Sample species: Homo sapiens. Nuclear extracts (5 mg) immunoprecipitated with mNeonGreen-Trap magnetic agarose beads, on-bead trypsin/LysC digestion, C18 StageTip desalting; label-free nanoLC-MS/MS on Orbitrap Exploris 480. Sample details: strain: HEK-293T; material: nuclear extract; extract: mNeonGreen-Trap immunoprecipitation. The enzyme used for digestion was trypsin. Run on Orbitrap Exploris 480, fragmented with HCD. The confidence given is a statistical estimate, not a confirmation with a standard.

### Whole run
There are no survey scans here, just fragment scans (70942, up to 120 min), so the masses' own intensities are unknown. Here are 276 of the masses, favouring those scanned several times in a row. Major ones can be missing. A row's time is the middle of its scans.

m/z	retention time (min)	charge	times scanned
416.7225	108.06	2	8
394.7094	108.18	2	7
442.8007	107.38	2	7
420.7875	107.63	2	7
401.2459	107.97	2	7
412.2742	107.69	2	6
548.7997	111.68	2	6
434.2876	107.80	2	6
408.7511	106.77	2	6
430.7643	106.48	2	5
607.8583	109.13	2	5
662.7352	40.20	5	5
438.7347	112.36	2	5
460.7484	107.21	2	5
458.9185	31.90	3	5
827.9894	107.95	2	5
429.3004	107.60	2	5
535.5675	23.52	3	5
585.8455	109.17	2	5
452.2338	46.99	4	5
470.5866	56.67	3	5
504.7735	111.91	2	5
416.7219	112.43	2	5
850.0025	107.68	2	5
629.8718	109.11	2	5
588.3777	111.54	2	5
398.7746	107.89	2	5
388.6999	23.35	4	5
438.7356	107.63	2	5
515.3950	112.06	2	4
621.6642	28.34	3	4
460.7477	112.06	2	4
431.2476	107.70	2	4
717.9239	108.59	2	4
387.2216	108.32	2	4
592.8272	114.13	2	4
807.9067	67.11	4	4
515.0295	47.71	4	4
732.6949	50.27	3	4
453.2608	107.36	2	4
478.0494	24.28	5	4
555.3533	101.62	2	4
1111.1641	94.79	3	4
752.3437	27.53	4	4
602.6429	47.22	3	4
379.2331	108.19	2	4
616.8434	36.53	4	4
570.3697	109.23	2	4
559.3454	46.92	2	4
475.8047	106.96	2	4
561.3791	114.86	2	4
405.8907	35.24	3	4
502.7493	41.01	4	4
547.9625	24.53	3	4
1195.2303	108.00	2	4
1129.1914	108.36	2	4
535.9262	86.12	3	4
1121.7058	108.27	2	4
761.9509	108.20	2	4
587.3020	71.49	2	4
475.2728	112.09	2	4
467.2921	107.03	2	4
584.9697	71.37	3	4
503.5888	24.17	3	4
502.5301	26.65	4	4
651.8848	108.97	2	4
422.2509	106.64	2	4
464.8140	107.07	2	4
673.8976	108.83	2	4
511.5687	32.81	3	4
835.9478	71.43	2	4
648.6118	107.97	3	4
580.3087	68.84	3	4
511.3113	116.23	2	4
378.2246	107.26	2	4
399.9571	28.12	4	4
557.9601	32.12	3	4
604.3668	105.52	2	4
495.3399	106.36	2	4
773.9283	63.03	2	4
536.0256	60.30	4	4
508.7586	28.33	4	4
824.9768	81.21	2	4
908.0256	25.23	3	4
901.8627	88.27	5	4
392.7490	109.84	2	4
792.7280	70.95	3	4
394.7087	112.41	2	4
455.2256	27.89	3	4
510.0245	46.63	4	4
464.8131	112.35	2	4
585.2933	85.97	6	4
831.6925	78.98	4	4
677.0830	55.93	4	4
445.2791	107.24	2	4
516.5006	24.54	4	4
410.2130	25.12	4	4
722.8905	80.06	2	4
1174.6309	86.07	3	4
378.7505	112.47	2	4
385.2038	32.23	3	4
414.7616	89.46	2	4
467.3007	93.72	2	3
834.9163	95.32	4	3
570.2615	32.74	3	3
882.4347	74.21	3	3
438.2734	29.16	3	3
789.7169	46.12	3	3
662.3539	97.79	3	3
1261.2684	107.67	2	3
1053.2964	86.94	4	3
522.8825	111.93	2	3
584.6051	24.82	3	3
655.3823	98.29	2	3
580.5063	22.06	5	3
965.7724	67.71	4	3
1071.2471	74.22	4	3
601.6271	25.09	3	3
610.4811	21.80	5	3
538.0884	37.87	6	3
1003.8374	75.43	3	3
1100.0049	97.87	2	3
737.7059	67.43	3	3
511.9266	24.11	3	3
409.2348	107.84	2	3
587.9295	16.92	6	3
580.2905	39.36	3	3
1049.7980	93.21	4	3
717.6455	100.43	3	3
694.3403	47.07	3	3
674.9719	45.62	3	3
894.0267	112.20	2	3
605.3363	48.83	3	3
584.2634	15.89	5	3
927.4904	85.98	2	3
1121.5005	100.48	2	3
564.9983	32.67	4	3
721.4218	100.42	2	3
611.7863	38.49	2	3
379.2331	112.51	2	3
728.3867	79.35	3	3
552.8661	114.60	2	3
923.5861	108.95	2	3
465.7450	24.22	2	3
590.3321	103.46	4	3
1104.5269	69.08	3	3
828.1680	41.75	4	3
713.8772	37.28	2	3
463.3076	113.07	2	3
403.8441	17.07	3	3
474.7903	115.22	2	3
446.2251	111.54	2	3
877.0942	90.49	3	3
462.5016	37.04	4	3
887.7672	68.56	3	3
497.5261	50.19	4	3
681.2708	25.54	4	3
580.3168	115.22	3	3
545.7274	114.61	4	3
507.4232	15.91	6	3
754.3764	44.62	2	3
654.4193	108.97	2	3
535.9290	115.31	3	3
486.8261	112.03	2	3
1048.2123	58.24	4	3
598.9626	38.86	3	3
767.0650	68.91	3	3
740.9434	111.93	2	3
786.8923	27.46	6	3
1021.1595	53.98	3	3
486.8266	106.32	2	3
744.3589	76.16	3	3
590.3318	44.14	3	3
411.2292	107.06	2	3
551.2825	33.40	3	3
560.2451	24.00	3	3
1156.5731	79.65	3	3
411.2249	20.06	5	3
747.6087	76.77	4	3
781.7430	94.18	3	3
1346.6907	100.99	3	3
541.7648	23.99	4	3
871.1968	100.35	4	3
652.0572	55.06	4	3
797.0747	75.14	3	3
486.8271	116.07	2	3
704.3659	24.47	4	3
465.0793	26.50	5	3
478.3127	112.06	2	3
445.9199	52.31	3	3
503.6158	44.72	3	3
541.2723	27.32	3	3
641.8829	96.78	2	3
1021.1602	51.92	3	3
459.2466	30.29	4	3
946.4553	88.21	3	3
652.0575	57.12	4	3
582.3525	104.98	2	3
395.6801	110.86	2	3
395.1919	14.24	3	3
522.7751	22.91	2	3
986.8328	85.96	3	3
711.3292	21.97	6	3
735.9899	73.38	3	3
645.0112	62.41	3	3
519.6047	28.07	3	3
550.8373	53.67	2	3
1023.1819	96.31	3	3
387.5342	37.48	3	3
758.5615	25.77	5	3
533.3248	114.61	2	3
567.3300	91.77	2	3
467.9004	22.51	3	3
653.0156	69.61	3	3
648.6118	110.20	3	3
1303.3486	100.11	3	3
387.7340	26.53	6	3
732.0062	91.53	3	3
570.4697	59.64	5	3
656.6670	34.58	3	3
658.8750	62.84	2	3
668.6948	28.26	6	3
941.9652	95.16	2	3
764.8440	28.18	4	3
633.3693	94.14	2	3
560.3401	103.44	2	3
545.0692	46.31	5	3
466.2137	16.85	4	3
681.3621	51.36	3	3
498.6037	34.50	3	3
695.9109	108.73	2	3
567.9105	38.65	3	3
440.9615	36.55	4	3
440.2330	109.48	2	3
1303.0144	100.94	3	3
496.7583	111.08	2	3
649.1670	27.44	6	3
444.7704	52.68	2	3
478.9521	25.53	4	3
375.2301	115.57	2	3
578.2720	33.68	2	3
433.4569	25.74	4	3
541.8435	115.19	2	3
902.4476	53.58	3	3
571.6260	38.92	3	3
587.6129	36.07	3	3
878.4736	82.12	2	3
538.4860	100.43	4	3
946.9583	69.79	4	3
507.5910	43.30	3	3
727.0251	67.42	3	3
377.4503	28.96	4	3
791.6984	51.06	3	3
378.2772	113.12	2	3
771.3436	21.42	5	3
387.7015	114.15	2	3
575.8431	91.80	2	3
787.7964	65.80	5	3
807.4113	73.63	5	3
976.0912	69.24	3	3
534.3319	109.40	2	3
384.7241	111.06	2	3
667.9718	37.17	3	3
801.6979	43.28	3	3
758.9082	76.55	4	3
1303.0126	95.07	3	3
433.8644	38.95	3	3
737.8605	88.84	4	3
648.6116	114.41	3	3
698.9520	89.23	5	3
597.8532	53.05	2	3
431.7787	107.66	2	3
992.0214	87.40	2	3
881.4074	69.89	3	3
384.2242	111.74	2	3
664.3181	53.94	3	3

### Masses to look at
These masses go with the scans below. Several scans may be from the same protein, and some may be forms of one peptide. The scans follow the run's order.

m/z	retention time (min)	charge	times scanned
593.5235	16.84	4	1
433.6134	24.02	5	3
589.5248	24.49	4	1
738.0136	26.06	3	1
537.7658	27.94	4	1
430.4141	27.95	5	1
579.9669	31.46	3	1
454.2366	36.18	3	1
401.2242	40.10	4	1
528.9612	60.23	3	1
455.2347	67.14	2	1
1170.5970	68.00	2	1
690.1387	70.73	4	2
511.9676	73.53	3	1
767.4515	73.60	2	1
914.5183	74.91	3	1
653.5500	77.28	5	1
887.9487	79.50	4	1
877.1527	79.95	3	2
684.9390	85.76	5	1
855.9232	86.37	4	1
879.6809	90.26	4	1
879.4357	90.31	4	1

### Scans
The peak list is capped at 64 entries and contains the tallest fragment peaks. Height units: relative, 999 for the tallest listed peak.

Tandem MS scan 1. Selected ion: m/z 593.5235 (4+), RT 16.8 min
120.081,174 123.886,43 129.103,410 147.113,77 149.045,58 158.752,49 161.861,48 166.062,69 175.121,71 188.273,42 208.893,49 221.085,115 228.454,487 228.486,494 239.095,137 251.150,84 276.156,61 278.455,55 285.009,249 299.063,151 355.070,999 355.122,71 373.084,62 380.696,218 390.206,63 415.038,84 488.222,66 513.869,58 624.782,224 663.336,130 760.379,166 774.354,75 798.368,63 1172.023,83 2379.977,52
Identified fragments: y1 +K at 147.113, y2 +E at 276.156, y6 at 663.336, y7 +P at 760.379, y7^2 at 380.696, b11^2 at 624.782, y1-H2O at 129.103, imm F at 120.081
Sequence: VAM(+15.99)NKEHHNGNFTDPSSVNEK - probable, 90%
Source protein: Vacuole membrane protein 1 (VMP1, Q96GC9)

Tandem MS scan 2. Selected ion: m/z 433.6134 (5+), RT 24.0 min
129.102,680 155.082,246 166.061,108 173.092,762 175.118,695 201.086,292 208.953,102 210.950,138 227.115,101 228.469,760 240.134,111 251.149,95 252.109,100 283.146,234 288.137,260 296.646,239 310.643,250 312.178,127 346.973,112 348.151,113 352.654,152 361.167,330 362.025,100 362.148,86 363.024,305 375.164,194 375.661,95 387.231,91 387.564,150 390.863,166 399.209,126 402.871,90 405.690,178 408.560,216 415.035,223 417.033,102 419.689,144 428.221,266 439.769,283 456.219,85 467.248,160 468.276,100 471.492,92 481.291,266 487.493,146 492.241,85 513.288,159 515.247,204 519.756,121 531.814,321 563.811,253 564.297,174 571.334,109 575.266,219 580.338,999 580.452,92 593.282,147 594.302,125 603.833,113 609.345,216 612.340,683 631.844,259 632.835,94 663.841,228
Identified fragments: y1 +R at 175.118, y2 +H at 312.178, y3 +S at 399.209, y5 +PL at 609.345, y7^2 +LR at 439.769, y8^2 +M(+15.99) at 513.288, y9^2 +T at 563.811, y10^2 +P at 612.340, y10^3 at 408.560, y11^2 +C at 663.841, b2 +AE at 201.086, b7^2 at 419.689, y8-CH4SO^2 at 481.291, y9-CH4SO^2 at 531.814, y10-CH4SO^2 at 580.338, y11-CH4SO^2 at 631.844, a2 at 173.092
Sequence: AEEKENHCPTM(+15.99)LRPLSHR - confident, 99%
Source protein: Kinesin-like protein KIF22 (KIF22, Q14807)

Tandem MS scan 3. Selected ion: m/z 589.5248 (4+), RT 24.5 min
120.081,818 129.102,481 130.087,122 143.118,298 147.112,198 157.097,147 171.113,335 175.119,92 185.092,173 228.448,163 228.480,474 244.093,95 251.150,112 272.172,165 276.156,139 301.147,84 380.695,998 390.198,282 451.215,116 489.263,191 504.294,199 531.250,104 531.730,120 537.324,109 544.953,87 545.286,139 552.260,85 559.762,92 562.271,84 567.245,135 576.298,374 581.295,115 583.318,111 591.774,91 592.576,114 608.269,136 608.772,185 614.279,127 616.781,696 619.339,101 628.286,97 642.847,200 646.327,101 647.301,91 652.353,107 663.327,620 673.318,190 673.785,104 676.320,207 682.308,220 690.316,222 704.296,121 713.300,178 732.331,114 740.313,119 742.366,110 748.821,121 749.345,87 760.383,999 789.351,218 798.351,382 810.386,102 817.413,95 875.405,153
Relative to scan 1, the neutral mass is about 15.99 Da lighter. Recurring here: that scan's y1, y2, y6, y7 and y7^2. Moved by the same mass, divided by the ion's charge: that scan's b11^2 to 616.781.
Identified fragments: y1 +K at 147.112, y2 +E at 276.156, y3 +N at 390.198, y4 +V at 489.263, y5 +S at 576.298, y6 +S at 663.327, y7 +P at 760.383, y7^2 at 380.695, y8 +D at 875.405, y10^2 +FT at 562.271, y17^3 at 647.301, b2 +VA at 171.113, b7 at 810.386, b9^2 +HN at 531.250, b10^2 +G at 559.762, b11^2 +N at 616.781, b12^2 +F at 690.316, b14^2 +TD at 798.351, y1-H2O at 129.102, y1-NH3 at 130.087, y7-H2O at 742.366, b11-NH3^2 at 608.269, b13-NH3^2 at 732.331, b14-H2O^2 at 789.351, a2 at 143.118, int. PS-CO at 157.097, int. PS at 185.092, int. NE at 244.093, int. PSSVNE at 614.279, imm F at 120.081, b11-NH3^2 iso1 at 608.772
Sequence: VAMNKEHHNGNFTDPSSVNEK - confident, 99%
Source protein: Vacuole membrane protein 1 (VMP1, Q96GC9)

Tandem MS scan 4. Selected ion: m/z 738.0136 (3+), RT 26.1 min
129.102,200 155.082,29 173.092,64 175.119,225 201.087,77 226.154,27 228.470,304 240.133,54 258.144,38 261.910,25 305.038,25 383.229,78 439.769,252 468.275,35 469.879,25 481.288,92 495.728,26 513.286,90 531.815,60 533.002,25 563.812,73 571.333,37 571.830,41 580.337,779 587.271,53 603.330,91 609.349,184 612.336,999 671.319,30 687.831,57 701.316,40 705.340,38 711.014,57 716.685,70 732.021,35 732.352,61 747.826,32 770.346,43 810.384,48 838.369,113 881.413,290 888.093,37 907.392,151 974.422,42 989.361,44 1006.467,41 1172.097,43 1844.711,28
Compared with scan 2, the neutral mass is about 47.99 Da heavier. Shared peaks include that scan's b2, y1, y5, y7^2, y8^2, y9^2 and y10^2. Moved by the same mass, divided by the ion's charge: that scan's y11^2 to 687.831.
Identified fragments: y1 +R at 175.119, y5 at 609.349, y6^2 +R at 383.229, y7^2 +L at 439.769, y8^2 +M(+15.99) at 513.286, y9^2 +T at 563.812, y10^2 +P at 612.336, y11^2 +C(+47.98) at 687.831, y16^2 at 1006.467, y16^3 at 671.319, b2 +AE at 201.087, b5 +EKE at 587.271, b6 +N at 701.316, b7 +H at 838.369, b8 +C(+47.98) at 989.361, y8-CH4SO^2 at 481.288, y9-CH4SO^2 at 531.815, y10-CH4SO^2 at 580.337, y10-H2O^2 at 603.330, a2 at 173.092, precursor-H2O^3 at 732.021, int. EK-H2O at 240.133, int. EK at 258.144, precursor-H2O^3 iso1 at 732.352
Sequence: AEEKENHC(+47.98)PTM(+15.99)LRPLSHR - probable, 90%
Source protein: Kinesin-like protein KIF22 (KIF22, Q14807)

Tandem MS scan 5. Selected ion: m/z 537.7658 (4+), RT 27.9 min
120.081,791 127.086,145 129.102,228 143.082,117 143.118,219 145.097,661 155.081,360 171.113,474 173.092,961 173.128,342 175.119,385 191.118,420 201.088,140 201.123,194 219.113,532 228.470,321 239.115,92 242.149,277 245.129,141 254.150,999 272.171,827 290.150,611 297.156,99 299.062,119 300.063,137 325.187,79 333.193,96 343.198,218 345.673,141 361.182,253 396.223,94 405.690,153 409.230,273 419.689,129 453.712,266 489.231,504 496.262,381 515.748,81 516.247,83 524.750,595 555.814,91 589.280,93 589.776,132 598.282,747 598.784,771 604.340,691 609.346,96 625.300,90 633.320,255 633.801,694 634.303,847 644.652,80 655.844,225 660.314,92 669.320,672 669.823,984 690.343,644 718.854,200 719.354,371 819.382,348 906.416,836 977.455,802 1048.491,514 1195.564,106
Relative to scan 2, the neutral mass is about 16.00 Da lighter. The peaks in common include that scan's b2, b7^2, y1 and y5. Moved by the same mass, divided by the ion's charge: that scan's y9^2 to 555.814, y10^2 to 604.340, y11^2 to 655.844.
Identified fragments: y1 +R at 175.119, y5 at 609.346, y9^2 at 555.814, y10^2 +P at 604.340, y11^2 +C at 655.844, b2 +AE at 201.088, b7^2 at 419.689, a2 at 173.092
Sequence: AEEKENHCPTMLRPLSHR - probable, 90%
Source protein: Kinesin-like protein KIF22 (KIF22, Q14807)

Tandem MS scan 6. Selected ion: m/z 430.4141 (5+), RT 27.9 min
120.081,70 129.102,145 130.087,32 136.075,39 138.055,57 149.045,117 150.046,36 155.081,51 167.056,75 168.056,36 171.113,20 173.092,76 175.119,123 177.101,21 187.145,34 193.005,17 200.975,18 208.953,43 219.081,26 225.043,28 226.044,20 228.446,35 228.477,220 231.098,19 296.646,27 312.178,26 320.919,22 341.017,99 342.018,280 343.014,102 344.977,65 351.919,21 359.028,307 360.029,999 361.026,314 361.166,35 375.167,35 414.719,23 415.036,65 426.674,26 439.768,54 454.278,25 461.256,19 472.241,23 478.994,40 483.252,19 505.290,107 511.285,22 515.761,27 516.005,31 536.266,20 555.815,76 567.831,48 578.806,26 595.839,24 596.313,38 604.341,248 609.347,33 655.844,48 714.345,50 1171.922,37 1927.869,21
The same neutral mass as scan 5, in a different charge state and at about the same time. Shared peaks include scan 5's y1, y5, y9^2, y10^2 and y11^2.
Identified fragments: y1 +R at 175.119, y2 +H at 312.178, y5 +PLS at 609.347, y7^2 +LR at 439.768, y8^2 +M at 505.290, y9^2 +T at 555.815, y10^2 +P at 604.341, y11^2 +C at 655.844, y12^3 +H at 483.252, a2 at 173.092
Sequence: AEEKENHCPTMLRPLSHR - confident, 99%
Source protein: Kinesin-like protein KIF22 (KIF22, Q14807)

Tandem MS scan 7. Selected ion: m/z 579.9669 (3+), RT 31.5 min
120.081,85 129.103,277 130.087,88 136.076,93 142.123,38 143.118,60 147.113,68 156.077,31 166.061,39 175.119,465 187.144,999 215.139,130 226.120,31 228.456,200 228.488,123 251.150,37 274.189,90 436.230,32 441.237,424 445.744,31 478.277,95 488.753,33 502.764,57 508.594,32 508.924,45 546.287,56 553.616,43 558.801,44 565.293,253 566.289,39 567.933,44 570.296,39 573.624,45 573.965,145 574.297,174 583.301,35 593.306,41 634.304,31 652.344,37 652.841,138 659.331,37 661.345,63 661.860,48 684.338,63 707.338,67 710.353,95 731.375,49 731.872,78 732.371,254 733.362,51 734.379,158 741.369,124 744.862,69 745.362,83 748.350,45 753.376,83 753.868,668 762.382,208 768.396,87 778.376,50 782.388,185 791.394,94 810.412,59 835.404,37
Identified fragments: y1 +R at 175.119, y3^2 +FE at 226.120, y6 +PSV at 734.379, y7^2 +R at 445.744, y11^2 at 661.345, y13^2 +SD at 762.382, y14^3 +I at 546.287, b2 +TI at 215.139, b9^2 at 502.764, b14^2 at 782.388, y9-NH3^2 at 558.801, y11-H2O^2 at 652.344, y11-NH3^2 at 652.841, y12-NH3^2 at 710.353, y13-H2O^2 at 753.376, y13-NH3^2 at 753.868, y14-NH3^2 at 810.412, a2 at 187.144, precursor-H2O^3 at 573.965, precursor-NH3^3 at 574.297, imm F at 120.081
Sequence: TISDSTSRRPSVFER - probable, 90%
Source protein: Zinc finger CCCH domain-containing protein 13 (ZC3H13, Q5T200)

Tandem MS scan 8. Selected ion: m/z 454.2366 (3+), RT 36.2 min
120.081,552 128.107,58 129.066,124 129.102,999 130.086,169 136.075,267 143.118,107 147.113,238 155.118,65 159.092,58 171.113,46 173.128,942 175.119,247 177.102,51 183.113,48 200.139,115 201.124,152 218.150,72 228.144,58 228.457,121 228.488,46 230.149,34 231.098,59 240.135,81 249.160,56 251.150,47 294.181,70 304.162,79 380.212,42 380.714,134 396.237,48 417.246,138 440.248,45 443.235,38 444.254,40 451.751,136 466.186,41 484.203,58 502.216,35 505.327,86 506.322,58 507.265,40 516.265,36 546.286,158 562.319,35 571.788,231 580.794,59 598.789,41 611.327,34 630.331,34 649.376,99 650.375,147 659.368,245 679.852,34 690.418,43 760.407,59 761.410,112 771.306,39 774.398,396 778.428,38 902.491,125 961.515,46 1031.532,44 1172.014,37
Identified fragments: y1 +R at 175.119, y2 +E at 304.162, y3 +I at 417.246, y4 +E at 546.286, y5 +L at 659.368, y6 +D at 774.398, y7 +K at 902.491, y7^2 at 451.751, y8 +E at 1031.532, y8^2 at 516.265, y9^2 +E at 580.794, y10^2 +V at 630.331, b2 +TV at 201.124, y7-NH3^2 at 443.235, y8-H2O^2 at 507.265, y9-H2O^2 at 571.788, b2-H2O at 183.113, a2 at 173.128, int. EEKD at 502.216
Sequence: TVEEKDLEIER - confident, 99%
Source protein: Kinesin-like protein KIF22 (KIF22, Q14807)

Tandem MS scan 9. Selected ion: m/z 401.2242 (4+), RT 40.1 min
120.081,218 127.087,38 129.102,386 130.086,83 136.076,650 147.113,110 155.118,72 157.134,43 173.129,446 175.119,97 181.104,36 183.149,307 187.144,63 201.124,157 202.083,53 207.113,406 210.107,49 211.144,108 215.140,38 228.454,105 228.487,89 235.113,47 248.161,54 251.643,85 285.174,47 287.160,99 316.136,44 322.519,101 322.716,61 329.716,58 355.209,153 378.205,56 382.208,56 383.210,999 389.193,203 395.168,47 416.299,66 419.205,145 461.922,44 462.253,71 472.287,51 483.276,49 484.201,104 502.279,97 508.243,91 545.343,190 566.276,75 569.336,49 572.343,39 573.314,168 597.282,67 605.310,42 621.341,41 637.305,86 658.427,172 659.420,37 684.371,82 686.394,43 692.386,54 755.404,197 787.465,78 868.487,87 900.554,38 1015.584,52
Compared with scan 8, this peptide measures about 241.18 Da heavier. The peaks in common include scan 8's b2. Moved by the same mass: scan 8's y1 to 416.299 (y3 here), y2 to 545.343 (y4 here), y3 to 658.427 (y5 here), y4 to 787.465 (y6 here), y5 to 900.554 (y7 here).
Identified fragments: y1 +K at 147.113, y3 +RL at 416.299, y4 +E at 545.343, y5 +I at 658.427, y5^2 at 329.716, y6 +E at 787.465, y7 +L at 900.554, y8 +D at 1015.584, y9^2 +K at 572.343, b2 +TV at 201.124, y1-H2O at 129.102, y1-NH3 at 130.086, y11-H2O^2 at 692.386, a2 at 173.129
Sequence: TVEEKDLEIERLK - confident, 99%
Source protein: Kinesin-like protein KIF22 (KIF22, Q14807)

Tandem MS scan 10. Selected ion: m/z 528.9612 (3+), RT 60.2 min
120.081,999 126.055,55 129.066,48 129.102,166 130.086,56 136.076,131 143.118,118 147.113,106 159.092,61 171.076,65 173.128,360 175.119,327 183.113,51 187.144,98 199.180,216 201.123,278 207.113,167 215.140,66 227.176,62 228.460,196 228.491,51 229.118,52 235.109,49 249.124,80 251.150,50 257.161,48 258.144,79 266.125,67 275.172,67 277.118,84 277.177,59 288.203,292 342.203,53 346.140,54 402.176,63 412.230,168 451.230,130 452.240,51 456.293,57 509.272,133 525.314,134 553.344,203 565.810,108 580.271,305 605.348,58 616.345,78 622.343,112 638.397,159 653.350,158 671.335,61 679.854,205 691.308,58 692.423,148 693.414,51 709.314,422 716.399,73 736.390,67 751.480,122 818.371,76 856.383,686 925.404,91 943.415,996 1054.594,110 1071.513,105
Identified fragments: y1 +R at 175.119, y2 +L at 288.203, y8^2 at 452.240, y11^2 +LLN at 622.343, y12^2 +D at 679.854, y13^2 +L at 736.390, b2 +IL at 227.176, b3 +D at 342.203, y12-NH3^2 at 671.335, a2 at 199.180
Sequence: ILDLLNEGSARDLR - confident, 99%
Source protein: Kinesin-like protein KIF22 (KIF22, Q14807)
Probable co-eluting peptide: QSFGLSSELLLHQK, charge 3, m/z 529.62; its peaks: y1 at 147.113, y2 at 275.172, y3 at 412.230, y4 at 525.314, y5 at 638.397, y6 at 751.480, y9 at 1054.594

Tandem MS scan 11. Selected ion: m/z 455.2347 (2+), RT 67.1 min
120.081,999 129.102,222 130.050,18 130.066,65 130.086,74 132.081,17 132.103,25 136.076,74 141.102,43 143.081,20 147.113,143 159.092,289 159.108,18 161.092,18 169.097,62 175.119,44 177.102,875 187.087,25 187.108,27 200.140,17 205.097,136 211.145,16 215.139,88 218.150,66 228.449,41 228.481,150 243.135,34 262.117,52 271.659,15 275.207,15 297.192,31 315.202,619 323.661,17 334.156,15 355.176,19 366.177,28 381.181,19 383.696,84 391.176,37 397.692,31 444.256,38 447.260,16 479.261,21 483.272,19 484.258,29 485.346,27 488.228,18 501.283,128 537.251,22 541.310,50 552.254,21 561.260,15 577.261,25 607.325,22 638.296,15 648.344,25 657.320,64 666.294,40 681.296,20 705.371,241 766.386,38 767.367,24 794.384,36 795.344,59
Identified fragments: y1 +K at 147.113, y2 +A at 218.150, y3 +P at 315.202, y4 +W at 501.283, y5 +F at 648.344, y6 +G at 705.371, b2 +GF at 205.097, b3 +G at 262.117, y1-H2O at 129.102, y1-NH3 at 130.086, y2-H2O at 200.140, y3-H2O at 297.192, y4-H2O at 483.272, y4-NH3 at 484.258, b2-H2O at 187.087, b4-H2O at 391.176, b5-H2O at 577.261, a2 at 177.102, int. PA-CO at 141.102, int. PA at 169.097, int. FW at 334.156, int. WPA at 355.176, int. GFWP at 488.228, imm F at 120.081, imm W at 159.092
Sequence: GFGFWPAK - confident, 99%
Source protein: Zinc finger MYND domain-containing protein 11 (ZMYND11, Q15326)

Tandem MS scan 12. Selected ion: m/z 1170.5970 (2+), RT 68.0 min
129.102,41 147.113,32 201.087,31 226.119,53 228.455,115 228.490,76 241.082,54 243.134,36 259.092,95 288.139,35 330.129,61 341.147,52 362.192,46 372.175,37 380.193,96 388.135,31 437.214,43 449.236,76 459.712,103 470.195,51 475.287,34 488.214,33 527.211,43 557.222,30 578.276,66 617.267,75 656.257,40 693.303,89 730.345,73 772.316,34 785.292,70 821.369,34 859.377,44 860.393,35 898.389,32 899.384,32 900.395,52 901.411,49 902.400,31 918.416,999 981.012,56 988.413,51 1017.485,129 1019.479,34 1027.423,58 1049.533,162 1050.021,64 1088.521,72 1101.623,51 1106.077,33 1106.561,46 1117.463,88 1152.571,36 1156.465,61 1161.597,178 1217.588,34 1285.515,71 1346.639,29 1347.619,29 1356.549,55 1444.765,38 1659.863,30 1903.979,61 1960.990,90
Identified fragments: y1 +K at 147.113, y5 at 475.287, y10 at 1101.623, y13 +VED at 1444.765, y15 +SQ at 1659.863, y17 +PF at 1903.979, y18 +G at 1960.990, y18^2 at 981.012, y19^2 +H at 1049.533, y20^2 +L at 1106.077, b2 +EL at 243.134, b3 +H at 380.193, b4 +G at 437.214, y1-H2O at 129.102, precursor-H2O^2 at 1161.597
Sequence: ELHGPFSQVEDLERVEGITGK - probable, 90%
Source protein: Kinesin-like protein KIF22 (KIF22, Q14807)

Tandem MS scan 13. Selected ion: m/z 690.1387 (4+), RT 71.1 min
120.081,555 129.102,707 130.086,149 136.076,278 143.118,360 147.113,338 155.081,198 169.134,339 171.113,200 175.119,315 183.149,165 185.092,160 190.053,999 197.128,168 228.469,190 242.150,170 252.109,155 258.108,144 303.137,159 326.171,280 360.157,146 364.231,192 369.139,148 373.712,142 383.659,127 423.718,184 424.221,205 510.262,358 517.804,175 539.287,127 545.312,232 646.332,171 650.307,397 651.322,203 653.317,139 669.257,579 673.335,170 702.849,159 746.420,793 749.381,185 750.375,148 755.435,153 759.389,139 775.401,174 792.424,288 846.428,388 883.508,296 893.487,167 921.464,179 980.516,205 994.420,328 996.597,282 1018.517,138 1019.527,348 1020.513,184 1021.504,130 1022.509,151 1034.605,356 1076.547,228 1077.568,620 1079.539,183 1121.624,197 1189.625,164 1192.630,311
Identified fragments: y1 +K at 147.113, y9 at 1034.605, y9^2 at 517.804, y10 +S at 1121.624, b5 at 545.312, b8 +PLQ at 883.508, b9 +L at 996.597, y1-H2O at 129.102, y1-NH3 at 130.086
Sequence: KAVVM(+15.99)PLQLIQEQAASPNAEIHILK - probable, 90%
Source protein: Kinesin-like protein KIF22 (KIF22, Q14807)

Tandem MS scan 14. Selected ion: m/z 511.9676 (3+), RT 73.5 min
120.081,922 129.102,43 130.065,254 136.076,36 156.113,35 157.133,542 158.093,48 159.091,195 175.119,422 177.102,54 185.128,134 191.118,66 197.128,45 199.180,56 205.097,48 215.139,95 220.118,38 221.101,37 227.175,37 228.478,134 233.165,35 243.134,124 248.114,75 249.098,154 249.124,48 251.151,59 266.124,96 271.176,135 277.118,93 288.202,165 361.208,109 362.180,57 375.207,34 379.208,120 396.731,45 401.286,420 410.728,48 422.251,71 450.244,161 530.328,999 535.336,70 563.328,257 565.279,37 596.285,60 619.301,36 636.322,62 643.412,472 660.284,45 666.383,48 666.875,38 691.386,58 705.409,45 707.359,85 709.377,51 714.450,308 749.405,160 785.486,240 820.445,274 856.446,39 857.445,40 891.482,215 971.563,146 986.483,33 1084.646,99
Identified fragments: y1 +R at 175.119, y2 +I at 288.202, y3 +I at 401.286, y4 +E at 530.328, y5 +I at 643.412, y6 +A at 714.450, y7 +A at 785.486, y8 +W at 971.563, y9 +L at 1084.646, b2 +AI at 185.128, b4 +QH at 450.244, b5 +L at 563.328, b6 +W at 749.405, b6^2 at 375.207, b7 +A at 820.445, b7^2 at 410.728, b8 +A at 891.482, y1-NH3 at 158.093, y2-NH3 at 271.176, y11-H2O^2 at 666.383, y11-NH3^2 at 666.875, a2 at 157.133, a4 at 422.251, a5 at 535.336, int. II-CO at 199.180, int. IE-CO at 215.139, int. II at 227.175, int. IE at 243.134, int. HL at 251.151, int. QH at 266.124, int. IQH at 379.208, imm W at 159.091
Sequence: AIQHLWAAIEIIR - confident, 99%
Source protein: Zinc finger MYND domain-containing protein 11 (ZMYND11, Q15326)

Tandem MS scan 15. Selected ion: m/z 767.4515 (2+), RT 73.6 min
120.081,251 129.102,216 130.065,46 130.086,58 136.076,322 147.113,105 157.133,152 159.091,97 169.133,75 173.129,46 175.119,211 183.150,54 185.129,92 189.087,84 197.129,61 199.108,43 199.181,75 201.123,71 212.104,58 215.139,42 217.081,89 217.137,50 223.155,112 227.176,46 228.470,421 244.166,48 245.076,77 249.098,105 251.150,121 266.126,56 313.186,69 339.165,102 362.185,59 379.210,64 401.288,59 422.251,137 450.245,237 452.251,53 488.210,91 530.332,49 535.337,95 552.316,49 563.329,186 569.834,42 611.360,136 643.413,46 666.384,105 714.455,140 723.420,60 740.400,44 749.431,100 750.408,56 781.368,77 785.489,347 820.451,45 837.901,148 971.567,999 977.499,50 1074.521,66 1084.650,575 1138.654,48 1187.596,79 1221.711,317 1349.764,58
Same neutral mass as scan 14, in a different charge state and at about the same time. Shared peaks include that scan's y1, y3, y4, y5, y6, y7, y8 and y9.
Identified fragments: y1 +R at 175.119, y3 +II at 401.288, y4 +E at 530.332, y5 +I at 643.413, y6 +A at 714.455, y7 +A at 785.489, y8 +W at 971.567, y9 +L at 1084.650, y10 +H at 1221.711, y10^2 at 611.360, y11 +Q at 1349.764, b2 +AI at 185.129, b3 +Q at 313.186, b4 +H at 450.245, b5 +L at 563.329, b7 +WA at 820.451, y11-H2O^2 at 666.384, y12-NH3^2 at 723.420, a2 at 157.133, a4 at 422.251, a5 at 535.337, int. II-CO at 199.181, int. HL-CO at 223.155, int. II at 227.176, int. HL at 251.150, int. QH at 266.126, int. IQH at 379.210, imm W at 159.091
Sequence: AIQHLWAAIEIIR - confident, 99%
Source protein: Zinc finger MYND domain-containing protein 11 (ZMYND11, Q15326)

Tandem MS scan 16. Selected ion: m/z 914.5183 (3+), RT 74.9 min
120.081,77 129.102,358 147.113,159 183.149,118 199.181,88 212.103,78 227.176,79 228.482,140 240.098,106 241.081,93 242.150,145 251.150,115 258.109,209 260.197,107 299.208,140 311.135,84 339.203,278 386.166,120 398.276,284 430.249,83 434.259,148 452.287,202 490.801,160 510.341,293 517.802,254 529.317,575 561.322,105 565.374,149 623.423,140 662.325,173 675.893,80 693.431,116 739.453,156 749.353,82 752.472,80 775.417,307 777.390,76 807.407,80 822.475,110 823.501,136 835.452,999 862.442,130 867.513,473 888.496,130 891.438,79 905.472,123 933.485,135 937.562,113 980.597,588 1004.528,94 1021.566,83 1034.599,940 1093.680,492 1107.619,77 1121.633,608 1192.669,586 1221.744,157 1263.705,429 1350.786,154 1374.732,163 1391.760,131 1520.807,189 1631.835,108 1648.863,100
Against scan 13, this peptide measures about 15.99 Da lighter. Shared peaks include scan 13's y1, y9, y9^2 and y10. Shifted by that mass: scan 13's b5 to 529.317, b8 to 867.513, b9 to 980.597.
Identified fragments: y1 +K at 147.113, y2 +L at 260.197, y4 +HI at 510.341, y5 +I at 623.423, y6 +E at 752.472, y7 +A at 823.501, y9 +PN at 1034.599, y9^2 at 517.802, y10 +S at 1121.633, y10^2 at 561.322, y11 +A at 1192.669, y12 +A at 1263.705, y13 +Q at 1391.760, y14 +E at 1520.807, y15 +Q at 1648.863, b3 +KAV at 299.208, b4 +V at 398.276, b5 +M at 529.317, b7 +PL at 739.453, b8 +Q at 867.513, b8^2 at 434.259, b9 +L at 980.597, b9^2 at 490.801, b10 +I at 1093.680, b11 +Q at 1221.744, b12 +E at 1350.786, b12^2 at 675.893, y1-H2O at 129.102, y13-NH3 at 1374.732, y15-NH3 at 1631.835, int. LI-CO at 199.181, int. PN at 212.103, int. LI at 227.176, int. QE-H2O at 240.098, int. LQ at 242.150, int. IH at 251.150, int. QE at 258.109, int. PLQ at 339.203, int. QEQ at 386.166, int. PLQL at 452.287, int. PLQLI at 565.374, int. PNAEIH at 662.325, int. PLQLIQ at 693.431
Sequence: KAVVMPLQLIQEQAASPNAEIHILK - confident, 99%
Source protein: Kinesin-like protein KIF22 (KIF22, Q14807)

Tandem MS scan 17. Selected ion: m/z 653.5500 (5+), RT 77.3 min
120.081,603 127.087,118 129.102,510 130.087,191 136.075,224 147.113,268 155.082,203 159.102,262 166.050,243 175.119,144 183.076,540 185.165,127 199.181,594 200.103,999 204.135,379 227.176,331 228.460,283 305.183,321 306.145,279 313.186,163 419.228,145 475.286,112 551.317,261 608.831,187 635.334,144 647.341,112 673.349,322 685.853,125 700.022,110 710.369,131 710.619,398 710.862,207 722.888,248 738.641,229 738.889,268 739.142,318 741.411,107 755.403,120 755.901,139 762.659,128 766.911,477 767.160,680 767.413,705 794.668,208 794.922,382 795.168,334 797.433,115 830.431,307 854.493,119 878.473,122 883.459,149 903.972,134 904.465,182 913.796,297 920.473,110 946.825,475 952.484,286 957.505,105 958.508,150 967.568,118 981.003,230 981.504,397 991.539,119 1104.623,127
Relative to scan 12, the neutral mass is about 923.53 Da heavier. The peaks in common include that scan's y1, y5 and y18^2.
Identified fragments: y1 +K at 147.113, y2 +G at 204.135, y3 +T at 305.183, y5 +GI at 475.286, y10^2 at 551.317, y11^2 +D at 608.831, y12^2 +E at 673.349, y13^2 +V at 722.888, y15^2 +SQ at 830.431, y16^2 +F at 903.972, y17^2 +P at 952.484, y17^3 at 635.334, y18^2 +G at 981.003, y19^3 +H at 700.022, y24^3 at 913.796, y25^3 +V at 946.825, b2 +AQ at 200.103, b3 +L at 313.186, y1-H2O at 129.102, y1-NH3 at 130.087, b2-NH3 at 183.076, imm F at 120.081, y18^2 iso1 at 981.504
Sequence: AQLIVGWRELHGPFSQVEDLERVEGITGK - confident, 99%
Source protein: Kinesin-like protein KIF22 (KIF22, Q14807)

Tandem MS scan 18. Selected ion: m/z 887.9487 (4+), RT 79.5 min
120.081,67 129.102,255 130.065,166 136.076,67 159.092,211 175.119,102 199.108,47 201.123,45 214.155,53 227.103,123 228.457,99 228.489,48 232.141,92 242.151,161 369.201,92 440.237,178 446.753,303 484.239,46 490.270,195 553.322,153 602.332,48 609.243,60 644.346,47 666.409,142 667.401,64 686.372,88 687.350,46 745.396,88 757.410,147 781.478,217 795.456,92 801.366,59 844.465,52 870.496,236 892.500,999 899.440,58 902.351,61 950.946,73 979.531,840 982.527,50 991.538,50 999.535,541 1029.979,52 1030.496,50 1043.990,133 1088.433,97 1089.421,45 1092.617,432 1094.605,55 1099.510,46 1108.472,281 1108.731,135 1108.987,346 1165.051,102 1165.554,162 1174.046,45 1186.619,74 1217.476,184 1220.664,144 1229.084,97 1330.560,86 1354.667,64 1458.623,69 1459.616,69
Identified fragments: y1 +R at 175.119, y2 +G at 232.141, y3 +H at 369.201, y4 +A at 440.237, y5 +L at 553.322, y6 +L at 666.409, y8 +PE at 892.500, y8^2 at 446.753, y9 +S at 979.531, y9^2 at 490.270, y10 +I at 1092.617, y11 +Q at 1220.664, b6 at 686.372, b7 +A at 757.410, b8 +L at 870.496, b9 +E at 999.535, b12 +PEE at 1354.667, b16^2 at 899.440, b17^2 +C at 950.946, b18^2 +W at 1043.990, b20^2 +EL at 1165.051, b21^2 +Q at 1229.084, y11-NH3^2 at 602.332, b19-H2O^2 at 1099.510, int. EP-CO at 199.108, int. SL at 201.123, int. LQ-CO at 214.155, int. EP at 227.103, int. LQ at 242.151, int. PEEK at 484.239, imm W at 159.092, b20^2 iso1 at 1165.554
Sequence: KLESLDALEPEEKAEDCWELQISPELLAHGR - confident, 99%
Source protein: Kinesin-like protein KIF22 (KIF22, Q14807)

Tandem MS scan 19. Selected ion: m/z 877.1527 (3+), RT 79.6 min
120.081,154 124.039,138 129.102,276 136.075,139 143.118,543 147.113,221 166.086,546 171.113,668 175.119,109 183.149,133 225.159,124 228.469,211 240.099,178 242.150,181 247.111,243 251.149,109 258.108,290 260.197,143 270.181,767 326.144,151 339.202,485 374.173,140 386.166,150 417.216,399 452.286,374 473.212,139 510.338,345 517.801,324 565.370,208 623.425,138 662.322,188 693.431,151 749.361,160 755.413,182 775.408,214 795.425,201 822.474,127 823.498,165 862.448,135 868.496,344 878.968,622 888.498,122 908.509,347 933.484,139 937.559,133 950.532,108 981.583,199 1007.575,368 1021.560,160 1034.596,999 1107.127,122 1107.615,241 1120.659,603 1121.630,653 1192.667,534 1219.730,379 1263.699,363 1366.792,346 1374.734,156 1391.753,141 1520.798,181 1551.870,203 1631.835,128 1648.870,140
Compared with scan 13, the neutral mass is about 128.09 Da lighter. Shared peaks include scan 13's y1, y9, y9^2 and y10. Moved by the same mass: scan 13's b5 to 417.216 (b4 here), b8 to 755.413 (b7 here), b9 to 868.496 (b8 here).
Identified fragments: y1 +K at 147.113, y2 +L at 260.197, y4 +HI at 510.338, y5 +I at 623.425, y7 +AE at 823.498, y8 +N at 937.559, y9 +P at 1034.596, y9^2 at 517.801, y10 +S at 1121.630, y11 +A at 1192.667, y12 +A at 1263.699, y13 +Q at 1391.753, y14 +E at 1520.798, y15 +Q at 1648.870, y20^2 at 1107.127, b2 +AV at 171.113, b3 +V at 270.181, b4 +M(+15.99) at 417.216, b7 +PLQ at 755.413, b8 +L at 868.496, b9 +I at 981.583, y1-H2O at 129.102, y13-NH3 at 1374.734, y15-NH3 at 1631.835, a2 at 143.118, int. QE-H2O at 240.099, int. LQ at 242.150, int. VM(+15.99) at 247.111, int. IH at 251.149, int. QE at 258.108, int. PLQ at 339.202, int. QEQ at 386.166, int. PLQL at 452.286, int. PLQLI at 565.370, int. PNAEIH at 662.322, int. PLQLIQ at 693.431
Sequence: AVVM(+15.99)PLQLIQEQAASPNAEIHILK - confident, 99%
Source protein: Kinesin-like protein KIF22 (KIF22, Q14807)

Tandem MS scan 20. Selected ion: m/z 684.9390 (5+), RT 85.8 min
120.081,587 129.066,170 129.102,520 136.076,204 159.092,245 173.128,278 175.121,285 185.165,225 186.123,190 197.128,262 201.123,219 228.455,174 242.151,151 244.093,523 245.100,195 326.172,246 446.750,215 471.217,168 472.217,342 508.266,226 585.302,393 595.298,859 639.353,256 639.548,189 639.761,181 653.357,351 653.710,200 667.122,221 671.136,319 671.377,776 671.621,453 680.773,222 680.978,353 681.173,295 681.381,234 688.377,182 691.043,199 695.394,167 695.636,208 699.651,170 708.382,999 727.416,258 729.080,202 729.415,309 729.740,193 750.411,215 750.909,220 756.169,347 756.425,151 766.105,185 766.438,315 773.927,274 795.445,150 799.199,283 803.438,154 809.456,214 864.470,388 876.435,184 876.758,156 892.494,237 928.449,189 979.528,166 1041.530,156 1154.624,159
Relative to scan 18, this peptide measures about 128.11 Da lighter. Shared peaks include that scan's y1, y8, y8^2 and y9.
Identified fragments: y1 +R at 175.121, y7 at 795.445, y8 +P at 892.494, y8^2 at 446.750, y9 +S at 979.528, y15^2 at 876.435, imm W at 159.092
Sequence: LESLDALEPEEKAEDCWELQISPELLAHGR - possible, 60%
Source protein: Kinesin-like protein KIF22 (KIF22, Q14807), if the peptide is right

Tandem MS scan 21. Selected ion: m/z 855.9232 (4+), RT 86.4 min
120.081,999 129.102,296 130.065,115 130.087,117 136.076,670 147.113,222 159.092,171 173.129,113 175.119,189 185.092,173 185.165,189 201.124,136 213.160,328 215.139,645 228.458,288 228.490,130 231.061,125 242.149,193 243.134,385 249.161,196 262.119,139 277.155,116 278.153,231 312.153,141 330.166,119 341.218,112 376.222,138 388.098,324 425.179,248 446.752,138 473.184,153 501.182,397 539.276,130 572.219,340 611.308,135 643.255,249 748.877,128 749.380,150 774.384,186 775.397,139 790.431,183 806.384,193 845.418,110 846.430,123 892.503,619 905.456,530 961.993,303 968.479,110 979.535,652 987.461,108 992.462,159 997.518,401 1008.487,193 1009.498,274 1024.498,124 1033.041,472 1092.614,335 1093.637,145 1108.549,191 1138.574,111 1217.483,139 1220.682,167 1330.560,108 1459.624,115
Against scan 18, the neutral mass is about 128.10 Da lighter. The peaks in common include that scan's y1, y8, y8^2, y9, y10 and y11.
Identified fragments: y1 +R at 175.119, y8 at 892.503, y8^2 at 446.752, y9 +S at 979.535, y10 +I at 1092.614, y11 +Q at 1220.682, y20^3 at 775.397, b2 +LE at 243.134, b3 +S at 330.166, b9 at 968.479, b3-H2O at 312.153, b6-H2O at 611.308, a2 at 215.139, imm W at 159.092
Sequence: LESLDALEPEEKAEDCWELQISPELLAHGR - probable, 90%
Source protein: Kinesin-like protein KIF22 (KIF22, Q14807)

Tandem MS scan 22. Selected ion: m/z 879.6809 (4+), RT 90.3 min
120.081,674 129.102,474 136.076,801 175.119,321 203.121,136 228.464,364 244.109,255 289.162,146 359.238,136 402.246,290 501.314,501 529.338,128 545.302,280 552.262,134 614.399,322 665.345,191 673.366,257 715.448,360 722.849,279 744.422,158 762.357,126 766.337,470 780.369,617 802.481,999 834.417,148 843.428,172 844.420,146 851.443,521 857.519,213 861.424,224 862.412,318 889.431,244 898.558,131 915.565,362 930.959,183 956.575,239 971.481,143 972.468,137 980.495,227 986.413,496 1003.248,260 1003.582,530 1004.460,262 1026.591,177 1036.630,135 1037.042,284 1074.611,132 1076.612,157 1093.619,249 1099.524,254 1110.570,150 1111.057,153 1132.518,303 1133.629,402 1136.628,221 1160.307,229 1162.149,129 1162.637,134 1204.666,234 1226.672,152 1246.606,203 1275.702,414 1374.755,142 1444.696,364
Identified fragments: y1 +R at 175.119, y3 +IA at 359.238, y5 +AD at 545.302, y6 +Q at 673.366, y8 +SE at 889.431, y9 +D at 1004.460, y11 +GA at 1132.518, b16^2 at 930.959, b17^2 +V at 980.495, b18^2 +I at 1037.042, b19^2 +F at 1110.570, b6-H2O at 766.337, b17-H2O^2 at 971.481, imm F at 120.081, imm Y at 136.076
Sequence: SYEEFKADAQLLLHNTVIFYGADSEQADIAR as its M+1 isotope - probable, 90%
Source protein: Zinc finger MYND domain-containing protein 11 (ZMYND11, Q15326)

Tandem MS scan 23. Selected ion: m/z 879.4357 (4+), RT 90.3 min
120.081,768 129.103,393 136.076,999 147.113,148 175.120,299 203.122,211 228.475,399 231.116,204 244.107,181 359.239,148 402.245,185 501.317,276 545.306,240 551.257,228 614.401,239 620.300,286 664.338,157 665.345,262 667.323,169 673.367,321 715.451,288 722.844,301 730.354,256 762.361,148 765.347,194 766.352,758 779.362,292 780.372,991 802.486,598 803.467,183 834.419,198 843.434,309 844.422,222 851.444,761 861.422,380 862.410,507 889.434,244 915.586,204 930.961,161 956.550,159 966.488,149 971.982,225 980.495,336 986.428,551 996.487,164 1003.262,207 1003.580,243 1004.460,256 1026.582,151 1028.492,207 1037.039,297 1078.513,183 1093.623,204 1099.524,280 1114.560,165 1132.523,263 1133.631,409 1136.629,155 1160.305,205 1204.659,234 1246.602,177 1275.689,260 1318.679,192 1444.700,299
Identified fragments: y1 +R at 175.120, y3 +IA at 359.239, y5 +AD at 545.306, y6 +Q at 673.367, y8 +SE at 889.434, y9 +D at 1004.460, y11 +GA at 1132.523, b16^2 at 930.961, b17^2 +V at 980.495, b18^2 +I at 1037.039, b6-H2O at 766.352, b17-NH3^2 at 971.982, imm F at 120.081, imm Y at 136.076
Sequence: SYEEFKADAQLLLHNTVIFYGADSEQADIAR - probable, 90%
Source protein: Zinc finger MYND domain-containing protein 11 (ZMYND11, Q15326)

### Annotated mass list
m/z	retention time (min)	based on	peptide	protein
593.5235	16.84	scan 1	VAM(+15.99)NKEHHNGNFTDPSSVNEK	VMP1
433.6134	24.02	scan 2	AEEKENHCPTM(+15.99)LRPLSHR	KIF22
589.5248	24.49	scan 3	VAMNKEHHNGNFTDPSSVNEK	VMP1
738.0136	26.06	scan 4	AEEKENHC(+47.98)PTM(+15.99)LRPLSHR	KIF22
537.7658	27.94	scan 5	AEEKENHCPTMLRPLSHR	KIF22
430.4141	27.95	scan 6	AEEKENHCPTMLRPLSHR	KIF22
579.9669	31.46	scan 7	TISDSTSRRPSVFER	ZC3H13
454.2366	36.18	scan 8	TVEEKDLEIER	KIF22
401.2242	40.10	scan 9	TVEEKDLEIERLK	KIF22
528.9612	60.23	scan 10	ILDLLNEGSARDLR	KIF22
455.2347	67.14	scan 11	GFGFWPAK	ZMYND11
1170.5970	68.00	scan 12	ELHGPFSQVEDLERVEGITGK	KIF22
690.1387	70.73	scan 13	KAVVM(+15.99)PLQLIQEQAASPNAEIHILK	KIF22
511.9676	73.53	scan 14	AIQHLWAAIEIIR	ZMYND11
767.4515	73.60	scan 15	AIQHLWAAIEIIR	ZMYND11
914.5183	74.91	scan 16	KAVVMPLQLIQEQAASPNAEIHILK	KIF22
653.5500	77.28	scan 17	AQLIVGWRELHGPFSQVEDLERVEGITGK	KIF22
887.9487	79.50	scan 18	KLESLDALEPEEKAEDCWELQISPELLAHGR	KIF22
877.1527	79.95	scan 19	AVVM(+15.99)PLQLIQEQAASPNAEIHILK	KIF22
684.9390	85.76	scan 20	LESLDALEPEEKAEDCWELQISPELLAHGR (uncertain)	KIF22, if the peptide is right
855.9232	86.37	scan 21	LESLDALEPEEKAEDCWELQISPELLAHGR	KIF22
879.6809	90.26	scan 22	SYEEFKADAQLLLHNTVIFYGADSEQADIAR as its M+1 isotope	ZMYND11
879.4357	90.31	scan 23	SYEEFKADAQLLLHNTVIFYGADSEQADIAR	ZMYND11

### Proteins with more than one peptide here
- Scans 2, 4, 5, 6, 8, 9, 10, 12, 13, 16, 17, 18, 19 and 21: 10 peptides of Kinesin-like protein KIF22 (KIF22, Q14807). These scans cover residues 474-486, 501-518, 528-552, 559-589, 592-605 and 615-643 of its 665 residues. Scan 20 may belong here too.
- Scans 11, 14, 15, 22 and 23: 3 peptides of Zinc finger MYND domain-containing protein 11 (ZMYND11, Q15326). These scans cover residues 14-26, 212-242 and 290-297 of its 602 residues.